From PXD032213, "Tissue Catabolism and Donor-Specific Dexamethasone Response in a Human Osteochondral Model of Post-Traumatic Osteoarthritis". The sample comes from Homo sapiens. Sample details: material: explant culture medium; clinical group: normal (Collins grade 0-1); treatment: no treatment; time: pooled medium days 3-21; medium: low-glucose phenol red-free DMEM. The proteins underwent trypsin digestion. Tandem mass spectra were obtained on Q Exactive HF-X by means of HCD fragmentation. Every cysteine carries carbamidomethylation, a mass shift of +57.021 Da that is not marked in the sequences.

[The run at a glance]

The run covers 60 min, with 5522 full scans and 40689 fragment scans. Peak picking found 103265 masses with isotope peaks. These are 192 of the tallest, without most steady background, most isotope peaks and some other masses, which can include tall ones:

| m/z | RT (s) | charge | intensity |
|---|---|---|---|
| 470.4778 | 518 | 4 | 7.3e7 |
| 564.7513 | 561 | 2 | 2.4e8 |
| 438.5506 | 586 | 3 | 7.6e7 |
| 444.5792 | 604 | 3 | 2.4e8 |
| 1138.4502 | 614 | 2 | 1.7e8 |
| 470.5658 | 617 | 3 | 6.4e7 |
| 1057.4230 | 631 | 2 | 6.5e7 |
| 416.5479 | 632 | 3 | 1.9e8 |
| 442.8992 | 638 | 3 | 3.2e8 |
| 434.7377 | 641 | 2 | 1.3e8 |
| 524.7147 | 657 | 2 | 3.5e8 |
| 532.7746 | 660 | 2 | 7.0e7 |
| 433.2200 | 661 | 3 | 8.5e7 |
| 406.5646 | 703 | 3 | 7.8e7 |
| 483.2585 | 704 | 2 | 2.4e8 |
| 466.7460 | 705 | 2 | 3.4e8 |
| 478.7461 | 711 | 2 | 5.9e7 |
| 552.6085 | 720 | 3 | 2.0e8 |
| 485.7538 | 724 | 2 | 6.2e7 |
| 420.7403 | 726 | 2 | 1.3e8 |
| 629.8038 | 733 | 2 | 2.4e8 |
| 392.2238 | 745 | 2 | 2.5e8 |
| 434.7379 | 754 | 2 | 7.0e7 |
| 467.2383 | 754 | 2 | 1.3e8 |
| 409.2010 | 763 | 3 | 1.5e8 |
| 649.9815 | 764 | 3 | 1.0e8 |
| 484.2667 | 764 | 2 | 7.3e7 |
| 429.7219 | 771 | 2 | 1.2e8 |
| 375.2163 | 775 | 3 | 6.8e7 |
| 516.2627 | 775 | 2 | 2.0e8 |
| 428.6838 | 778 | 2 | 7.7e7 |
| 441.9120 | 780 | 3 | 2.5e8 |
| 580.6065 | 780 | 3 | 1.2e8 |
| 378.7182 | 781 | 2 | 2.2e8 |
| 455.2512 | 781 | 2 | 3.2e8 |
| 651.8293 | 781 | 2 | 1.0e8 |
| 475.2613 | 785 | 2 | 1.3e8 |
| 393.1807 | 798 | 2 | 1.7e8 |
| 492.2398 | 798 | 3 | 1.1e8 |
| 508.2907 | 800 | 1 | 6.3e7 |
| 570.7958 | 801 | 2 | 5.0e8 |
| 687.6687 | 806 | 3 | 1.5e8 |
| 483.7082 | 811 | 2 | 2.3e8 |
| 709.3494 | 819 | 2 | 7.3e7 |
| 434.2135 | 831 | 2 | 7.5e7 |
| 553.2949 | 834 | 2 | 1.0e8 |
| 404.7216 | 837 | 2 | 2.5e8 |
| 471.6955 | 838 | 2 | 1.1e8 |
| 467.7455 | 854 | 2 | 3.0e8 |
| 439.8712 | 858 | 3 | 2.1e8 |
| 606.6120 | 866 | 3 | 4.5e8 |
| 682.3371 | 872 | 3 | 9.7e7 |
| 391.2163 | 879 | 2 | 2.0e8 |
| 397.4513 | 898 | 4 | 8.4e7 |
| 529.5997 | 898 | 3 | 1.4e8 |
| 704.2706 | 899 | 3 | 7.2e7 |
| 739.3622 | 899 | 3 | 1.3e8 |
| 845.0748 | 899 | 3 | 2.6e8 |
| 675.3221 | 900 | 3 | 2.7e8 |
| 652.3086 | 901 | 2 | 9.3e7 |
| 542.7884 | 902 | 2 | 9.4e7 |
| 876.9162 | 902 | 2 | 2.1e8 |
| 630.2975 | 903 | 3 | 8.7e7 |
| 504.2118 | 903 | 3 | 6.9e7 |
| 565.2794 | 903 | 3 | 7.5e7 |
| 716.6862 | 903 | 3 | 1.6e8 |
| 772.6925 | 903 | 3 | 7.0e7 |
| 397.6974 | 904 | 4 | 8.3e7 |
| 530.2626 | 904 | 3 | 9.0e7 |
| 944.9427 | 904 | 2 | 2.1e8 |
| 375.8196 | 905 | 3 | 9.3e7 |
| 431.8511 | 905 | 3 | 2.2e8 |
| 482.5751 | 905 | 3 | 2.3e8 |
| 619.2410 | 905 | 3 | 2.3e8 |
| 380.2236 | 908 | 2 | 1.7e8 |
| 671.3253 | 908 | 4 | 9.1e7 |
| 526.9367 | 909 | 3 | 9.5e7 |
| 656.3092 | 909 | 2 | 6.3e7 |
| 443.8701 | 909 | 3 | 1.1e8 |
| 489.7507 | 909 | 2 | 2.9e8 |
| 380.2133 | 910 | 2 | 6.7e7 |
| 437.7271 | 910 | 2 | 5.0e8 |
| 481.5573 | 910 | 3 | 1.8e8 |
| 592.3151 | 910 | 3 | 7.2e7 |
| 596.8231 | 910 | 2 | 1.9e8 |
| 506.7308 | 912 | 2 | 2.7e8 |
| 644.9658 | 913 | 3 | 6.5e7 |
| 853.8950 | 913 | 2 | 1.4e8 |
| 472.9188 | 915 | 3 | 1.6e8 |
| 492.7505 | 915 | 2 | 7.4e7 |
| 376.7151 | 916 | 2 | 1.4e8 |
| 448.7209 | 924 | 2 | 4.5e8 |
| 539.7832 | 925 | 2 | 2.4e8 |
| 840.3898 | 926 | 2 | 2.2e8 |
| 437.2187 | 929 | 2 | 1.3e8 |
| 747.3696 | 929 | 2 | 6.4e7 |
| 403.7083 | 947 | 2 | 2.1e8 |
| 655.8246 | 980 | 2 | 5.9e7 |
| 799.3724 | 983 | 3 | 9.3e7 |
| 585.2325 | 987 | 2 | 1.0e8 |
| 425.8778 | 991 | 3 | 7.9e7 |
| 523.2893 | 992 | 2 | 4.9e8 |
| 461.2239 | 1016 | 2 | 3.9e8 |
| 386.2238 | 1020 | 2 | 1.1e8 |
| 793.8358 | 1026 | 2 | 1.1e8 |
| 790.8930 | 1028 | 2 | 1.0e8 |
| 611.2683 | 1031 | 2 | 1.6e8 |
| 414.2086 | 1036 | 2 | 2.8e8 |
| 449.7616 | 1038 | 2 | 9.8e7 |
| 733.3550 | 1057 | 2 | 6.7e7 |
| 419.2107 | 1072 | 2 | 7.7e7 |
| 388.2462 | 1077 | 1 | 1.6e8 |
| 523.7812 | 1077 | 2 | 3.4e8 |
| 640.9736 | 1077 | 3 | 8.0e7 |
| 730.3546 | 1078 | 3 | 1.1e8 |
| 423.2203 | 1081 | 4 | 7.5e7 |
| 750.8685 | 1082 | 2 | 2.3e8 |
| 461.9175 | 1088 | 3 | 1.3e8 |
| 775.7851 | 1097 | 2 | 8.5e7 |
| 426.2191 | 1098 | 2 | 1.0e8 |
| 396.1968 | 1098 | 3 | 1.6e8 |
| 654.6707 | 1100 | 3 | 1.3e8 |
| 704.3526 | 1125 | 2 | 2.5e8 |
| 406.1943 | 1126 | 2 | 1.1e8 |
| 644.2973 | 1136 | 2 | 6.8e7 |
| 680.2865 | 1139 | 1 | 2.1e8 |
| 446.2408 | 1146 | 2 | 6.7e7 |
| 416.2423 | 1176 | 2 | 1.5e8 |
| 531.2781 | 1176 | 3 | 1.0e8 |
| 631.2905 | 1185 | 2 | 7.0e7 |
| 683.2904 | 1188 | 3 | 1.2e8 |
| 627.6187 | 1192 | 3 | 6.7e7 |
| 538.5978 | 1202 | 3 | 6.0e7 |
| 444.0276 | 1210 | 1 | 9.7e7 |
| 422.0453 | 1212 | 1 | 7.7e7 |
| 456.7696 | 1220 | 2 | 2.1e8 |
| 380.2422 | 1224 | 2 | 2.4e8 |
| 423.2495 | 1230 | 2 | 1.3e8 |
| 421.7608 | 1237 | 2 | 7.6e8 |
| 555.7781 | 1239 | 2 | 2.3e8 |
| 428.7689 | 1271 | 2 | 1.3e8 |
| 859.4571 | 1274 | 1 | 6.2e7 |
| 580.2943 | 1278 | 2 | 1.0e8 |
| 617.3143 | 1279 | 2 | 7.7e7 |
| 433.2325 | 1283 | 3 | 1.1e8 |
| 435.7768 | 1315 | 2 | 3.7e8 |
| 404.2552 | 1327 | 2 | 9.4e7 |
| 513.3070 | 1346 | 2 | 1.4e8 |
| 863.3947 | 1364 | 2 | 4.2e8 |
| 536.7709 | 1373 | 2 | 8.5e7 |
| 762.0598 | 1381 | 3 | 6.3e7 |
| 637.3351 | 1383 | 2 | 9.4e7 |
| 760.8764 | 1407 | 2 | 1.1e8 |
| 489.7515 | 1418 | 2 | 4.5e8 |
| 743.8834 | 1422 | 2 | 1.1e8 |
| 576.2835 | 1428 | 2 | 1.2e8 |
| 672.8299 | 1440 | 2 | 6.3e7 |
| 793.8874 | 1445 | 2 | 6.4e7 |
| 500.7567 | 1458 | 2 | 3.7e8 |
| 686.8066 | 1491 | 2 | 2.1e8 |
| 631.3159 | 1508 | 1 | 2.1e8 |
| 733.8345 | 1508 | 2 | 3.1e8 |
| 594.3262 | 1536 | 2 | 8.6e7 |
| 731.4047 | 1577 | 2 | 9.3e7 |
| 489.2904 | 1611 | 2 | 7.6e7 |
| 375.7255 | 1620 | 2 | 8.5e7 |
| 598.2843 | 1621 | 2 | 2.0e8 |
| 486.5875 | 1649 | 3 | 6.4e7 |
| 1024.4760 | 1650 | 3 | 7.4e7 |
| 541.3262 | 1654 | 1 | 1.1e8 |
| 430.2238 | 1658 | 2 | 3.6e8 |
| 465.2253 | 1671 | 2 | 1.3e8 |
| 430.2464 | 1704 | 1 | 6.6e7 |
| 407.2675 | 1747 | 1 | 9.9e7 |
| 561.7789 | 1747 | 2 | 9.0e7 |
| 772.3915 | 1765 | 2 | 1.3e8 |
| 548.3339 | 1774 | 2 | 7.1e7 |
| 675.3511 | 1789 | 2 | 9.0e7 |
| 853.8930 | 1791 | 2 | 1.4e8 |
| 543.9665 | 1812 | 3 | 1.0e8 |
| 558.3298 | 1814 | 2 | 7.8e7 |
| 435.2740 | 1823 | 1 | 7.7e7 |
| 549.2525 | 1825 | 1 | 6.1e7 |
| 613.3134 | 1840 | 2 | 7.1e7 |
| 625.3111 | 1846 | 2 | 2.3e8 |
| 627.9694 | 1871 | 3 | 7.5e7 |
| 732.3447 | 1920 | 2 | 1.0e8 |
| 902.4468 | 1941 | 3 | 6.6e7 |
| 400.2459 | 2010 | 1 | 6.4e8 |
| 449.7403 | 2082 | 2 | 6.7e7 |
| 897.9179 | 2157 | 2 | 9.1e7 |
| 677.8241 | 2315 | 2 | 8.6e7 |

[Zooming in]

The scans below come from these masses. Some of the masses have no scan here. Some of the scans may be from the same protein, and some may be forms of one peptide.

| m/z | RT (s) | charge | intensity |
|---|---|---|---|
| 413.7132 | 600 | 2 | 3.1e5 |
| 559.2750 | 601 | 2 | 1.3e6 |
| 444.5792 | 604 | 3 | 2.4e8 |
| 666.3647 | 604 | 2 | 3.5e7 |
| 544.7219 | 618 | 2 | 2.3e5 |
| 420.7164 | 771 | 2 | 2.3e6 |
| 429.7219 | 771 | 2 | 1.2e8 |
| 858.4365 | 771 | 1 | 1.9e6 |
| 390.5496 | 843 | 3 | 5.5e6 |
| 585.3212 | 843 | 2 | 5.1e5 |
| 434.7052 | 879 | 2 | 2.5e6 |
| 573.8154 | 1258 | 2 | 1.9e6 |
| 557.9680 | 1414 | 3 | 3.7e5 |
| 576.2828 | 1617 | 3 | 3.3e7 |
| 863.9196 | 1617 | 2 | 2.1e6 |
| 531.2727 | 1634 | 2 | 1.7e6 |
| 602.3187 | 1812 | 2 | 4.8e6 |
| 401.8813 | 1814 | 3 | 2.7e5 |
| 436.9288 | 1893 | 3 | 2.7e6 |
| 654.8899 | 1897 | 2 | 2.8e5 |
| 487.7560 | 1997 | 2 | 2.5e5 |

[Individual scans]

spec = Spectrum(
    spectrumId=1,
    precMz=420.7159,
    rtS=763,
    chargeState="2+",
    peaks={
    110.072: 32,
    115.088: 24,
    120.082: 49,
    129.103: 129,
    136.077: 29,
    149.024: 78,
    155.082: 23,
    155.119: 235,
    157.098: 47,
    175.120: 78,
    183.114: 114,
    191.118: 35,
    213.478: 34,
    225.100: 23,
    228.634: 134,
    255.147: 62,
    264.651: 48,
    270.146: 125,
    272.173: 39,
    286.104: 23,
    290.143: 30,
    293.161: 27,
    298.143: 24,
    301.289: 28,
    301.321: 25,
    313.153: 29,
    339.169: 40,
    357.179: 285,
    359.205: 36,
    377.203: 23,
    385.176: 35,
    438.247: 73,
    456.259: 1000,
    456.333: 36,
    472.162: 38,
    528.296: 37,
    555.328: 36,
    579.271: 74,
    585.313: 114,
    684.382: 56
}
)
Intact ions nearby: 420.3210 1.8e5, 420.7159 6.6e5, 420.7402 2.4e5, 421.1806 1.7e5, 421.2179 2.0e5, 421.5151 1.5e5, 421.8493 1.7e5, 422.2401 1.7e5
Explained peaks: 175.120 -> y1, 228.634 -> y4++, 255.147 -> y2-NH3, 272.173 -> y2, 286.104 -> b3, 298.143 -> int(D(-18.01)TV), 357.179 -> a4, 359.205 -> y3, 377.203 -> y7++, 385.176 -> b4, 438.247 -> y4-H2O, 456.259 -> y4, 555.328 -> y5
First choice: SD(-18.01)TVPSPR, 35%; else SDT(-18.01)VPSPR, 30%; else S(-18.01)DTVPSPR, 25%
Positional isomers that this scan does not fully resolve.

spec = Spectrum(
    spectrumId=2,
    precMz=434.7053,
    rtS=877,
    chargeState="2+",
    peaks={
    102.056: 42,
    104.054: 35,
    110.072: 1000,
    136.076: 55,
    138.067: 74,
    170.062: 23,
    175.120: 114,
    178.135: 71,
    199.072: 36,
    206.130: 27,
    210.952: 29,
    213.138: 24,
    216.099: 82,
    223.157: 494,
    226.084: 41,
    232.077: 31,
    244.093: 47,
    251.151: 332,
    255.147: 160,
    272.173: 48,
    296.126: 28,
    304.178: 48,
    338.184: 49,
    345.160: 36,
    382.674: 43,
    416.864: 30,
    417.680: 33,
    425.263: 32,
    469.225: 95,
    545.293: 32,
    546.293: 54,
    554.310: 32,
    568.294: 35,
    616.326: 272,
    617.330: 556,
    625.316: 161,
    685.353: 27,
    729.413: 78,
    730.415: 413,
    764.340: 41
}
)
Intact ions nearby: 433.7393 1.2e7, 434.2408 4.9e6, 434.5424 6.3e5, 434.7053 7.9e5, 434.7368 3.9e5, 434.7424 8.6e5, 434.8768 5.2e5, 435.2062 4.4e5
Explained peaks: 102.056 -> immonium E, 104.054 -> immonium M, 136.076 -> immonium Y, 175.120 -> y1, 216.099 -> a2, 226.084 -> b2-H2O, 244.093 -> b2, 338.184 -> y2, 469.225 -> y3, 568.294 -> y4, 625.316 -> y5
First choice: NEGVMYR, 85%

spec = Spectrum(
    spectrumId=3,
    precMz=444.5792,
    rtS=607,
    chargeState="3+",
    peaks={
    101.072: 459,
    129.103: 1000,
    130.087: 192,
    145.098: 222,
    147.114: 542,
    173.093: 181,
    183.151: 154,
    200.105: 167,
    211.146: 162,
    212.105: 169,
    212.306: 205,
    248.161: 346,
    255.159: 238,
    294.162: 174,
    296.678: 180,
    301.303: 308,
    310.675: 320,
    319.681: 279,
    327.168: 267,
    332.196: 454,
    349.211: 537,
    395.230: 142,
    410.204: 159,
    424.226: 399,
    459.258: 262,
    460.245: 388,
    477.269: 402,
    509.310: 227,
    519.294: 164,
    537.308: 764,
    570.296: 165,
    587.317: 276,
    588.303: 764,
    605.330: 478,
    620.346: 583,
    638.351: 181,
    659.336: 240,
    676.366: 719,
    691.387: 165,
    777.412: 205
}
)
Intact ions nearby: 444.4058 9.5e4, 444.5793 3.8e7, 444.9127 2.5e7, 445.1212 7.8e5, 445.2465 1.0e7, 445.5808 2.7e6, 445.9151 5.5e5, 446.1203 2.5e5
Explained peaks: 101.072 -> immonium Q, 129.103 -> y1-H2O, 130.087 -> y1-NH3, 147.114 -> y1, 173.093 -> b3++, 183.151 -> int(PL-CO), 200.105 -> int(AQ), 211.146 -> int(PL), 248.161 -> y2, 294.162 -> y5-H2O++, 319.681 -> b6-H2O++, 327.168 -> b3-H2O, 349.211 -> y3, 424.226 -> b4-H2O, 459.258 -> y4-H2O, 460.245 -> y4-NH3, 477.269 -> y4, 537.308 -> b5-H2O, 587.317 -> y5-H2O, 588.303 -> y5-NH3, 605.330 -> y5, 638.351 -> b6-H2O, 659.336 -> y6-NH3, 676.366 -> y6, 777.412 -> y7
First choice: ESKPLTAQQTTK, 99%

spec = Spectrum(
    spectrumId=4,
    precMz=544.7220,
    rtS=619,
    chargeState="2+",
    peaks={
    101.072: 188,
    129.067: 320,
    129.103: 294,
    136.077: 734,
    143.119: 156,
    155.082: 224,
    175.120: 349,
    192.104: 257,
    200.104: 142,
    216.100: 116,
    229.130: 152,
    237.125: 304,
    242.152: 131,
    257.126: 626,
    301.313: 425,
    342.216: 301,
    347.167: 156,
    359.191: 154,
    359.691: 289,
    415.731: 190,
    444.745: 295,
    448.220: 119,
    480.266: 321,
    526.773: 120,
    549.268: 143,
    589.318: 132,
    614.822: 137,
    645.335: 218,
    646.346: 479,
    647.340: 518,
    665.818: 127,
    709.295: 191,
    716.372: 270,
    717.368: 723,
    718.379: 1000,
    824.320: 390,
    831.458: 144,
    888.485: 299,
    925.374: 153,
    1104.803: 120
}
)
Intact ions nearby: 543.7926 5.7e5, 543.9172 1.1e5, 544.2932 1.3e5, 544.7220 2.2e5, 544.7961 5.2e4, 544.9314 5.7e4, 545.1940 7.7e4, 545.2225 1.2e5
Explained peaks: 136.077 -> immonium Y, 175.120 -> y1, 216.100 -> y4-NH3++, 237.125 -> a2, 448.220 -> y4, 549.268 -> y5, 709.295 -> y6, 824.320 -> y7, 925.374 -> y8
First choice: YTDCTSEGR, 99%

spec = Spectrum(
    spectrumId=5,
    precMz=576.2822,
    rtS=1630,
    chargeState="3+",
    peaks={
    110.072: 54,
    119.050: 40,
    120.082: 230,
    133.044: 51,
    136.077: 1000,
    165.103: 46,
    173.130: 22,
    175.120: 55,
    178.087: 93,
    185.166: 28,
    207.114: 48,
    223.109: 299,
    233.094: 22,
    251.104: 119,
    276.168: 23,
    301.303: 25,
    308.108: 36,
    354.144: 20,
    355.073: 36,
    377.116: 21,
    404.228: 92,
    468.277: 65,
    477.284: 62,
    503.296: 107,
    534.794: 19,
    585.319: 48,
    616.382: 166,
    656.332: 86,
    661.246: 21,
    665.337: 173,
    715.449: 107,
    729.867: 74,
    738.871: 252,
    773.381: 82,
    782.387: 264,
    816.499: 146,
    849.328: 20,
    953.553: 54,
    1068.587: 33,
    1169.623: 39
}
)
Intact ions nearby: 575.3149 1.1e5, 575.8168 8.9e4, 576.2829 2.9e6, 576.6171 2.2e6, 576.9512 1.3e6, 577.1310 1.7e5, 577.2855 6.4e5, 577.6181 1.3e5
Explained peaks: 110.072 -> immonium H, 120.082 -> immonium F, 133.044 -> immonium C(cam), 136.077 -> immonium Y, 175.120 -> y1, 223.109 -> a2, 233.094 -> b2-H2O, 251.104 -> b2, 276.168 -> y2, 308.108 -> int(FC), 354.144 -> int(TDH), 377.116 -> int(CTD), 404.228 -> y3, 468.277 -> y8-H2O++, 477.284 -> y8++, 503.296 -> y4, 534.794 -> y9++, 585.319 -> y10++, 616.382 -> y5, 656.332 -> y11-H2O++, 665.337 -> y11++, 715.449 -> y6, 729.867 -> y12-H2O++, 738.871 -> y12++, 773.381 -> y13-H2O++, 782.387 -> y13++, 816.499 -> y7, 953.553 -> y8, 1068.587 -> y9
First choice: YSFCTDHTVLVQTR, 99%

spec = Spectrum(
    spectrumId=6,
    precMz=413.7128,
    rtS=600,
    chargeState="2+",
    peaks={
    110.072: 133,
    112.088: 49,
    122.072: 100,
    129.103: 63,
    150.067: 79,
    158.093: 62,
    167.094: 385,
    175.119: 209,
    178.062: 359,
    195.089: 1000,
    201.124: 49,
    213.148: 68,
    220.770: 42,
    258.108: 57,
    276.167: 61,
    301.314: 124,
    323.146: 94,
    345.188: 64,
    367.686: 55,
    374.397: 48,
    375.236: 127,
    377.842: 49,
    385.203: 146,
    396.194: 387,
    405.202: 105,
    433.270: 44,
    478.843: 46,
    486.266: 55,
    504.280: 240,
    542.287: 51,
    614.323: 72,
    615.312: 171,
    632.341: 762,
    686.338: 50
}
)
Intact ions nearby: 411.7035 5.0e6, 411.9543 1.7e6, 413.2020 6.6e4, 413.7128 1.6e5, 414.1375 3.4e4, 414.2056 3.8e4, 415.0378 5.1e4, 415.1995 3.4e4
Explained peaks: 110.072 -> immonium H, 112.088 -> immonium R-NH3, 158.093 -> y1-NH3, 167.094 -> a2, 175.119 -> y1, 195.089 -> b2, 201.124 -> int(VT), 258.108 -> int(QE), 276.167 -> y2, 323.146 -> b3, 375.236 -> y3, 385.203 -> y6++, 405.202 -> parent-NH3++, 486.266 -> y4-H2O, 504.280 -> y4, 614.323 -> y5-H2O, 615.312 -> y5-NH3, 632.341 -> y5
First choice: GHQEVTR, 99%

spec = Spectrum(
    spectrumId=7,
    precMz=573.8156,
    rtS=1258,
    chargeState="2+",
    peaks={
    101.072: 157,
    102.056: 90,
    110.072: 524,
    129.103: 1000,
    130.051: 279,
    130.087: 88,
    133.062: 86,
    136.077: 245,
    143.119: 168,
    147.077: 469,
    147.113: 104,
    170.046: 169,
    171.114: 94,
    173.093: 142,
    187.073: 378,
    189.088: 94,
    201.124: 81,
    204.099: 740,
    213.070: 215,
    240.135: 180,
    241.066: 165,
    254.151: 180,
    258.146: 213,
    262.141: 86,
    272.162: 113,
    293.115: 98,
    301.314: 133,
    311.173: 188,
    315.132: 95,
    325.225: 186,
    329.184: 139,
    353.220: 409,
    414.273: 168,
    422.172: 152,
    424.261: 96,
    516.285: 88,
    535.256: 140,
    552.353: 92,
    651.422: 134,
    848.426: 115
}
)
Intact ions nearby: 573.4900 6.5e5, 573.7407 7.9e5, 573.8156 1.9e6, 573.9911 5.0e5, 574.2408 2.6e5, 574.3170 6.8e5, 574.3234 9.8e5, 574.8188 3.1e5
Explained peaks: 101.072 -> immonium Q, 102.056 -> immonium E, 130.051 -> y1-NH3, 136.077 -> immonium Y, 143.119 -> a2, 147.077 -> y1, 171.114 -> b2, 187.073 -> y2-NH3, 204.099 -> y2, 254.151 -> int(PGV), 315.132 -> y3-H2O, 353.220 -> int(PGVV), 516.285 -> int(PGVVY), 552.353 -> b6, 651.422 -> b7, 848.426 -> y8
First choice: GLKPGVVYEGQ, 99%

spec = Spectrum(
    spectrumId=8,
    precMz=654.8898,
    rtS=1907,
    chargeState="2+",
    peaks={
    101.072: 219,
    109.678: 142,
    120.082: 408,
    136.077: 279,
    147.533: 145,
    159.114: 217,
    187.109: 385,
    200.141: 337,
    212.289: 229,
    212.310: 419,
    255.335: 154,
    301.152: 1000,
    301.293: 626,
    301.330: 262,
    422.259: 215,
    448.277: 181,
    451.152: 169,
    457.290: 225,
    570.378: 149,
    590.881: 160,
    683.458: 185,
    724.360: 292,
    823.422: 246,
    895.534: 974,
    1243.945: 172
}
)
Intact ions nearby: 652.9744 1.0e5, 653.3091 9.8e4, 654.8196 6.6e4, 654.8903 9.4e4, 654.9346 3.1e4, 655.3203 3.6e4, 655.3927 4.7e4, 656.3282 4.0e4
Explained peaks: 159.114 -> a2, 187.109 -> b2, 301.152 -> b3, 448.277 -> y8++, 457.290 -> y4, 570.378 -> y5, 683.458 -> y6, 895.534 -> y8
First choice: SVNIPDLLPGRK, 99%

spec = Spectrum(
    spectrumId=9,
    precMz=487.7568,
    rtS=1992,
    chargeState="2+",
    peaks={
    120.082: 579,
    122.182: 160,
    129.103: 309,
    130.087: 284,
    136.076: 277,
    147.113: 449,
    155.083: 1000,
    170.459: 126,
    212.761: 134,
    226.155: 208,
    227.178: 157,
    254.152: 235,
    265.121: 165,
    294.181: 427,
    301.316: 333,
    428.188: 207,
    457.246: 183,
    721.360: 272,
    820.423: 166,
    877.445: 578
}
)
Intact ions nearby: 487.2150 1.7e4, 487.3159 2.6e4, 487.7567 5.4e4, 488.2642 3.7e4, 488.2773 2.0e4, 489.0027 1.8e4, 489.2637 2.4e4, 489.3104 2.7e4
Explained peaks: 120.082 -> immonium F, 129.103 -> y1-H2O, 130.087 -> y1-NH3, 136.076 -> immonium Y, 147.113 -> y1, 155.083 -> b2, 226.155 -> a3, 254.152 -> b3, 265.121 -> int(TY), 294.181 -> y2, 457.246 -> y3, 721.360 -> y5, 820.423 -> y6, 877.445 -> y7
First choice: PGVTYYFK, 99%

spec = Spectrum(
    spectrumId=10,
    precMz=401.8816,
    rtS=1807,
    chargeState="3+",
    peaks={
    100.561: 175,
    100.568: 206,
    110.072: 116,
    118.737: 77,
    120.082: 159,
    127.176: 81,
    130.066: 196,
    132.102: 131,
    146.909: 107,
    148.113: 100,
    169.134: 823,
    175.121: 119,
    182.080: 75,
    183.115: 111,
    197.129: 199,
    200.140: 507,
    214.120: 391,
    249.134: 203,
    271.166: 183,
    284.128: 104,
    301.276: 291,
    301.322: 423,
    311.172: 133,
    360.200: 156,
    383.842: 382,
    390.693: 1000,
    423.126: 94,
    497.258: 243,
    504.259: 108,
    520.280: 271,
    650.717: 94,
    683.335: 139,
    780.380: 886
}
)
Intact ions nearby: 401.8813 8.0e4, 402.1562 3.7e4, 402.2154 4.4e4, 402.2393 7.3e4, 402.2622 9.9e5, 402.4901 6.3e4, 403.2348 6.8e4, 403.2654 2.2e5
Explained peaks: 110.072 -> immonium H, 169.134 -> a2, 175.121 -> y1, 197.129 -> b2, 214.120 -> int(VN), 249.134 -> y4++, 284.128 -> int(PGE), 311.172 -> b3, 360.200 -> y3, 390.693 -> y7++, 497.258 -> y4, 504.259 -> y9++, 683.335 -> y6, 780.380 -> y7
First choice: PVNLPGEHGQR, 99%

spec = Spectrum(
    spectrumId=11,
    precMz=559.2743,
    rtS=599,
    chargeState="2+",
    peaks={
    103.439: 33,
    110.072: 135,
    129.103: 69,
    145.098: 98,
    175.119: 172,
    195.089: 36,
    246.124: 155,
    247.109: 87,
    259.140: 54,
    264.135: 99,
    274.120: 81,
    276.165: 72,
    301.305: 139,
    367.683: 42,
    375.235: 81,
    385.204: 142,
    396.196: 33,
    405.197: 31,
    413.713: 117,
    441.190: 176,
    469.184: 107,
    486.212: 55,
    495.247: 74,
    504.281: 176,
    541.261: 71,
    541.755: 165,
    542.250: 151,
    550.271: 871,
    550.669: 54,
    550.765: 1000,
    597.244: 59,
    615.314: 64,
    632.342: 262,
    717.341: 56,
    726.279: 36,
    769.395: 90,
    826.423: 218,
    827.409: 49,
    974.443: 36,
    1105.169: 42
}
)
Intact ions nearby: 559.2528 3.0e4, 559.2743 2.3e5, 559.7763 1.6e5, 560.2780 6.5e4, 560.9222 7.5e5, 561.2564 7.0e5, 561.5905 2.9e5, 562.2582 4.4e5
Against scan 6, the neutral mass is about 291.12 Da heavier. The two peak together, so the shorter may have broken off the longer in the ion source. Shared peaks include that scan's y1, y2, y3, y4, y5 and y6++. Shifted by that mass: that scan's b2 to 486.212 (b4 here).
Explained peaks: 110.072 -> immonium H, 175.119 -> y1, 195.089 -> int(GH), 259.140 -> y2-NH3, 264.135 -> a2, 274.120 -> b2-H2O, 276.165 -> y2, 375.235 -> y3, 385.204 -> y6++, 405.197 -> y7-NH3++, 413.713 -> y7++, 469.184 -> b4-NH3, 486.212 -> b4, 495.247 -> y8++, 504.281 -> y4, 550.271 -> parent-H2O++, 550.765 -> parent-NH3++, 597.244 -> b5-NH3, 615.314 -> y5-NH3, 632.342 -> y5, 726.279 -> b6-NH3, 769.395 -> y6, 826.423 -> y7
First choice: QYGHQEVTR, 99%

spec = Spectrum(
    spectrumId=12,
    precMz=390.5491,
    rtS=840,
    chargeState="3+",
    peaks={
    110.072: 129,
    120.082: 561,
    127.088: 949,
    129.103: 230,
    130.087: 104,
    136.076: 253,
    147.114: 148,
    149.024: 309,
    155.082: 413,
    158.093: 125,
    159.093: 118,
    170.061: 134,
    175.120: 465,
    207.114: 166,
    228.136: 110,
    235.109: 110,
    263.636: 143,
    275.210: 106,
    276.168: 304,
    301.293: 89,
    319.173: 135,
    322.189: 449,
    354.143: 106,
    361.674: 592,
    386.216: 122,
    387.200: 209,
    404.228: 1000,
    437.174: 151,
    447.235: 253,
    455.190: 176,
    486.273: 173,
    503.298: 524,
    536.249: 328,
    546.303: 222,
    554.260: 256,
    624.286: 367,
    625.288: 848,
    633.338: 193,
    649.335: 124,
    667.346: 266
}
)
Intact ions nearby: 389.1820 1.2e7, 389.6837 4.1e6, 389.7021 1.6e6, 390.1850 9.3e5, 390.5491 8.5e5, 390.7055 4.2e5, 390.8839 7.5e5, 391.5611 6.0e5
Compared with scan 5, the neutral mass is about 557.20 Da lighter. The peaks in common include scan 5's y1, y2, y3 and y4.
Explained peaks: 110.072 -> immonium H, 158.093 -> y1-NH3, 175.120 -> y1, 276.168 -> y2, 354.143 -> b3, 386.216 -> y3-H2O, 387.200 -> y3-NH3, 404.228 -> y3, 455.190 -> b4, 486.273 -> y4-NH3, 503.298 -> y4, 536.249 -> b5-H2O, 554.260 -> b5, 649.335 -> b6-H2O, 667.346 -> b6
First choice: TDHTVLVQTR, 99%

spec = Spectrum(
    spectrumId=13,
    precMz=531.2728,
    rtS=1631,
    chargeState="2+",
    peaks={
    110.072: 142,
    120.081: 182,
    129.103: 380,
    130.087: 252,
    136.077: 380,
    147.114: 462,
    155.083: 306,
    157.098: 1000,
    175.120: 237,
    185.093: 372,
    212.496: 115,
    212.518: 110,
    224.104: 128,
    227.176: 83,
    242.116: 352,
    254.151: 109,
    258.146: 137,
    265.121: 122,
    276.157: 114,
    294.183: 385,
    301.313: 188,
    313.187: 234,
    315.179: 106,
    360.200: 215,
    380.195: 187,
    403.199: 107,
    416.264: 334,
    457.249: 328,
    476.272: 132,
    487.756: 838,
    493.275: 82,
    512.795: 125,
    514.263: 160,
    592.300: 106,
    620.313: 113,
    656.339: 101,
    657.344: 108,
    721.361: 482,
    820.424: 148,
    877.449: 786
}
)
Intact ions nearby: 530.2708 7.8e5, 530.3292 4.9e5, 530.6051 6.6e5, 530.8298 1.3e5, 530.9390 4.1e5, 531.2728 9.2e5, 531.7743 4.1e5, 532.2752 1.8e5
Against scan 9, this peptide measures about 87.03 Da heavier. Shared peaks include scan 9's y1, y2, y3, y5, y6 and y7. Shifted by that mass: scan 9's b2 to 242.116 (b3 here).
Explained peaks: 120.081 -> immonium F, 129.103 -> y1-H2O, 130.087 -> y1-NH3, 136.077 -> immonium Y, 147.114 -> y1, 155.083 -> int(PG), 157.098 -> a2, 185.093 -> b2, 224.104 -> b3-H2O, 242.116 -> b3, 254.151 -> int(PGV), 258.146 -> int(GVT), 265.121 -> int(TY), 294.183 -> y2, 457.249 -> y3, 487.756 -> y8++, 620.313 -> y4, 721.361 -> y5, 820.424 -> y6, 877.449 -> y7
First choice: SPGVTYYFK, 99%

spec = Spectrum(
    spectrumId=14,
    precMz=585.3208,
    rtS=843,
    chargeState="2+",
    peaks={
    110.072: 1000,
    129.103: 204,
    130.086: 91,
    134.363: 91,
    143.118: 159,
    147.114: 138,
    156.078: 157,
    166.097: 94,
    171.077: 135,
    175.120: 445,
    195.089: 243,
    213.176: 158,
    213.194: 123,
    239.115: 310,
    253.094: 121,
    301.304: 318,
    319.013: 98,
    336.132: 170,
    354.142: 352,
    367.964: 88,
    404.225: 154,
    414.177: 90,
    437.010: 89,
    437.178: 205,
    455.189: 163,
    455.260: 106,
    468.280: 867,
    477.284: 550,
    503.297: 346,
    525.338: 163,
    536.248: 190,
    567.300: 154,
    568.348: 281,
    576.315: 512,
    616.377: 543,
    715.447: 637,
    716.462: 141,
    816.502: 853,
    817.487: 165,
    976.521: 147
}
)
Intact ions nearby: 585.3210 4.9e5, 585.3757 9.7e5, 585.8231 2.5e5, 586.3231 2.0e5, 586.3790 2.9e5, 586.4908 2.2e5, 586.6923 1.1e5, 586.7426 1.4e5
Same neutral mass as scan 12, at another charge and at about the same time. Recurring here: scan 12's b3, b4, y1, y3 and y4.
Explained peaks: 110.072 -> immonium H, 175.120 -> y1, 239.115 -> int(HT), 253.094 -> int(DH), 336.132 -> b3-H2O, 354.142 -> b3, 404.225 -> y3, 437.178 -> b4-H2O, 455.189 -> b4, 468.280 -> y8-H2O++, 477.284 -> y8++, 503.297 -> y4, 536.248 -> b5-H2O, 576.315 -> parent-H2O++, 616.377 -> y5, 715.447 -> y6, 816.502 -> y7
First choice: TDHTVLVQTR, 99%

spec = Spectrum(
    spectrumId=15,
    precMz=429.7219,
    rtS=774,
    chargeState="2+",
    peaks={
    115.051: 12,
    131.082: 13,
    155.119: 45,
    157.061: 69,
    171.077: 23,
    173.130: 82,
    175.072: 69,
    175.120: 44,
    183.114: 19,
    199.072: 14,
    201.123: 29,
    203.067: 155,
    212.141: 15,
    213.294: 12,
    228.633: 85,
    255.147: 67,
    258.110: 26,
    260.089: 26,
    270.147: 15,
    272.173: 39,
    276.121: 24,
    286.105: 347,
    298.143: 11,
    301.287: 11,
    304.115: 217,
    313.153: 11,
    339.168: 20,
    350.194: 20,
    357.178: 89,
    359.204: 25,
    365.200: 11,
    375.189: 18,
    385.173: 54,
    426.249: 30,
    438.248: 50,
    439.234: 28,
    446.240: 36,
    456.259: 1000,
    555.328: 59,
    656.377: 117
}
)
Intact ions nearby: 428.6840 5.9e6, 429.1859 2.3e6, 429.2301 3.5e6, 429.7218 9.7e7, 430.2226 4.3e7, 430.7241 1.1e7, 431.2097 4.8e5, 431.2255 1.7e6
Explained peaks: 173.130 -> int(TV-CO), 175.072 -> a2, 175.120 -> y1, 183.114 -> int(TV-H2O), 201.123 -> int(TV), 203.067 -> b2, 228.633 -> y4++, 255.147 -> y2-NH3, 272.173 -> y2, 276.121 -> a3, 286.105 -> b3-H2O, 304.115 -> b3, 359.204 -> y3, 385.173 -> b4-H2O, 438.248 -> y4-H2O, 439.234 -> y4-NH3, 456.259 -> y4, 555.328 -> y5, 656.377 -> y6
First choice: SDTVPSPR, 99%

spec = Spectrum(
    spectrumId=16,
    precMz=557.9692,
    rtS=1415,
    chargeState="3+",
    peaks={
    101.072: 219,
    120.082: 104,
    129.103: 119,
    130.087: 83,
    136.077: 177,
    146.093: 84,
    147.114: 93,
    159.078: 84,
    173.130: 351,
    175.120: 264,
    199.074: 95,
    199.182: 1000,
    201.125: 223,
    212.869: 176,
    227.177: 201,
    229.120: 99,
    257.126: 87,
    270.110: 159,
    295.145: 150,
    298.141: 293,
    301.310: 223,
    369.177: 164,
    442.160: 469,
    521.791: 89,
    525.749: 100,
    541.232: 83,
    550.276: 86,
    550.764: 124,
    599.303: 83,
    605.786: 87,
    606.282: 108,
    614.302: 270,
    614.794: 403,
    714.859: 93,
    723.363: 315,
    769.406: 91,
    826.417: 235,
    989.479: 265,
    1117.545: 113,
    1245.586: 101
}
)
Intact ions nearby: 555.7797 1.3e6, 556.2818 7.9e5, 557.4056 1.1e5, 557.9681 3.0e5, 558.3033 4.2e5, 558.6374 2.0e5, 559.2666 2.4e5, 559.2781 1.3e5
Compared with scan 11, the neutral mass is about 554.35 Da heavier. Recurring here: scan 11's y1, y6 and y7.
Explained peaks: 101.072 -> immonium Q, 136.077 -> immonium Y, 173.130 -> int(IS-CO), 175.120 -> y1, 199.182 -> a2, 201.125 -> int(IS), 227.177 -> b2, 229.120 -> int(EV), 257.126 -> int(QQ), 550.276 -> y9-H2O++, 550.764 -> y9-NH3++, 614.302 -> y10-H2O++, 614.794 -> y10-NH3++, 714.859 -> y12-NH3++, 723.363 -> y12++, 769.406 -> y6, 826.417 -> y7, 989.479 -> y8, 1117.545 -> y9, 1245.586 -> y10
First choice: LISIQQYGHQEVTR, 99%

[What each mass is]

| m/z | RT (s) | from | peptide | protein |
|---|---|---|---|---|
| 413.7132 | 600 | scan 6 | GHQEVTR | FN1 |
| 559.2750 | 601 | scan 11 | QYGHQEVTR | FN1 |
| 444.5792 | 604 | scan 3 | ESKPLTAQQTTK | FN1 |
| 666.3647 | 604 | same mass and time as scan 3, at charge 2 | ESKPLTAQQTTK | FN1 |
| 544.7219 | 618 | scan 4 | YTDCTSEGR | FN1 |
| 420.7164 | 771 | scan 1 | SD(-18.01)TVPSPR (site uncertain) | FN1 |
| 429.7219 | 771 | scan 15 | SDTVPSPR | FN1 |
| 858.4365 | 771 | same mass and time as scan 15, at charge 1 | SDTVPSPR | FN1 |
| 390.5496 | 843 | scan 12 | TDHTVLVQTR | FN1 |
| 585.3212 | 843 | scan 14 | TDHTVLVQTR | FN1 |
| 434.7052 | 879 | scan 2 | NEGVMYR | FN1 |
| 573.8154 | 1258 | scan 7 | GLKPGVVYEGQ | FN1 |
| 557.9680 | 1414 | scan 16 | LISIQQYGHQEVTR | FN1 |
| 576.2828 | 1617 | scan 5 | YSFCTDHTVLVQTR | FN1 |
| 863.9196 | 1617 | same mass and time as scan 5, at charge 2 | YSFCTDHTVLVQTR | FN1 |
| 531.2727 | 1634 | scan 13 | SPGVTYYFK | FN1 |
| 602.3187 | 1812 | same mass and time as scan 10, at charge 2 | PVNLPGEHGQR | FN1 |
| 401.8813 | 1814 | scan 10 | PVNLPGEHGQR | FN1 |
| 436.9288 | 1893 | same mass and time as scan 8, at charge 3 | SVNIPDLLPGRK | FN1 |
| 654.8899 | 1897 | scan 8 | SVNIPDLLPGRK | FN1 |
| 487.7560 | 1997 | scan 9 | PGVTYYFK | FN1 |

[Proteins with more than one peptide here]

- Scans 1, 2, 3, 4, 5, 6, 7, 8, 9, 10, 11, 12, 13, 14, 15 and 16: 14 peptides of Fibronectin (FN1, P02751). These scans cover residues 398-411, 431-439, 473-479, 670-694, 774-785, 904-911, 943-953, 968-976 and 985-996 of its 2477 residues.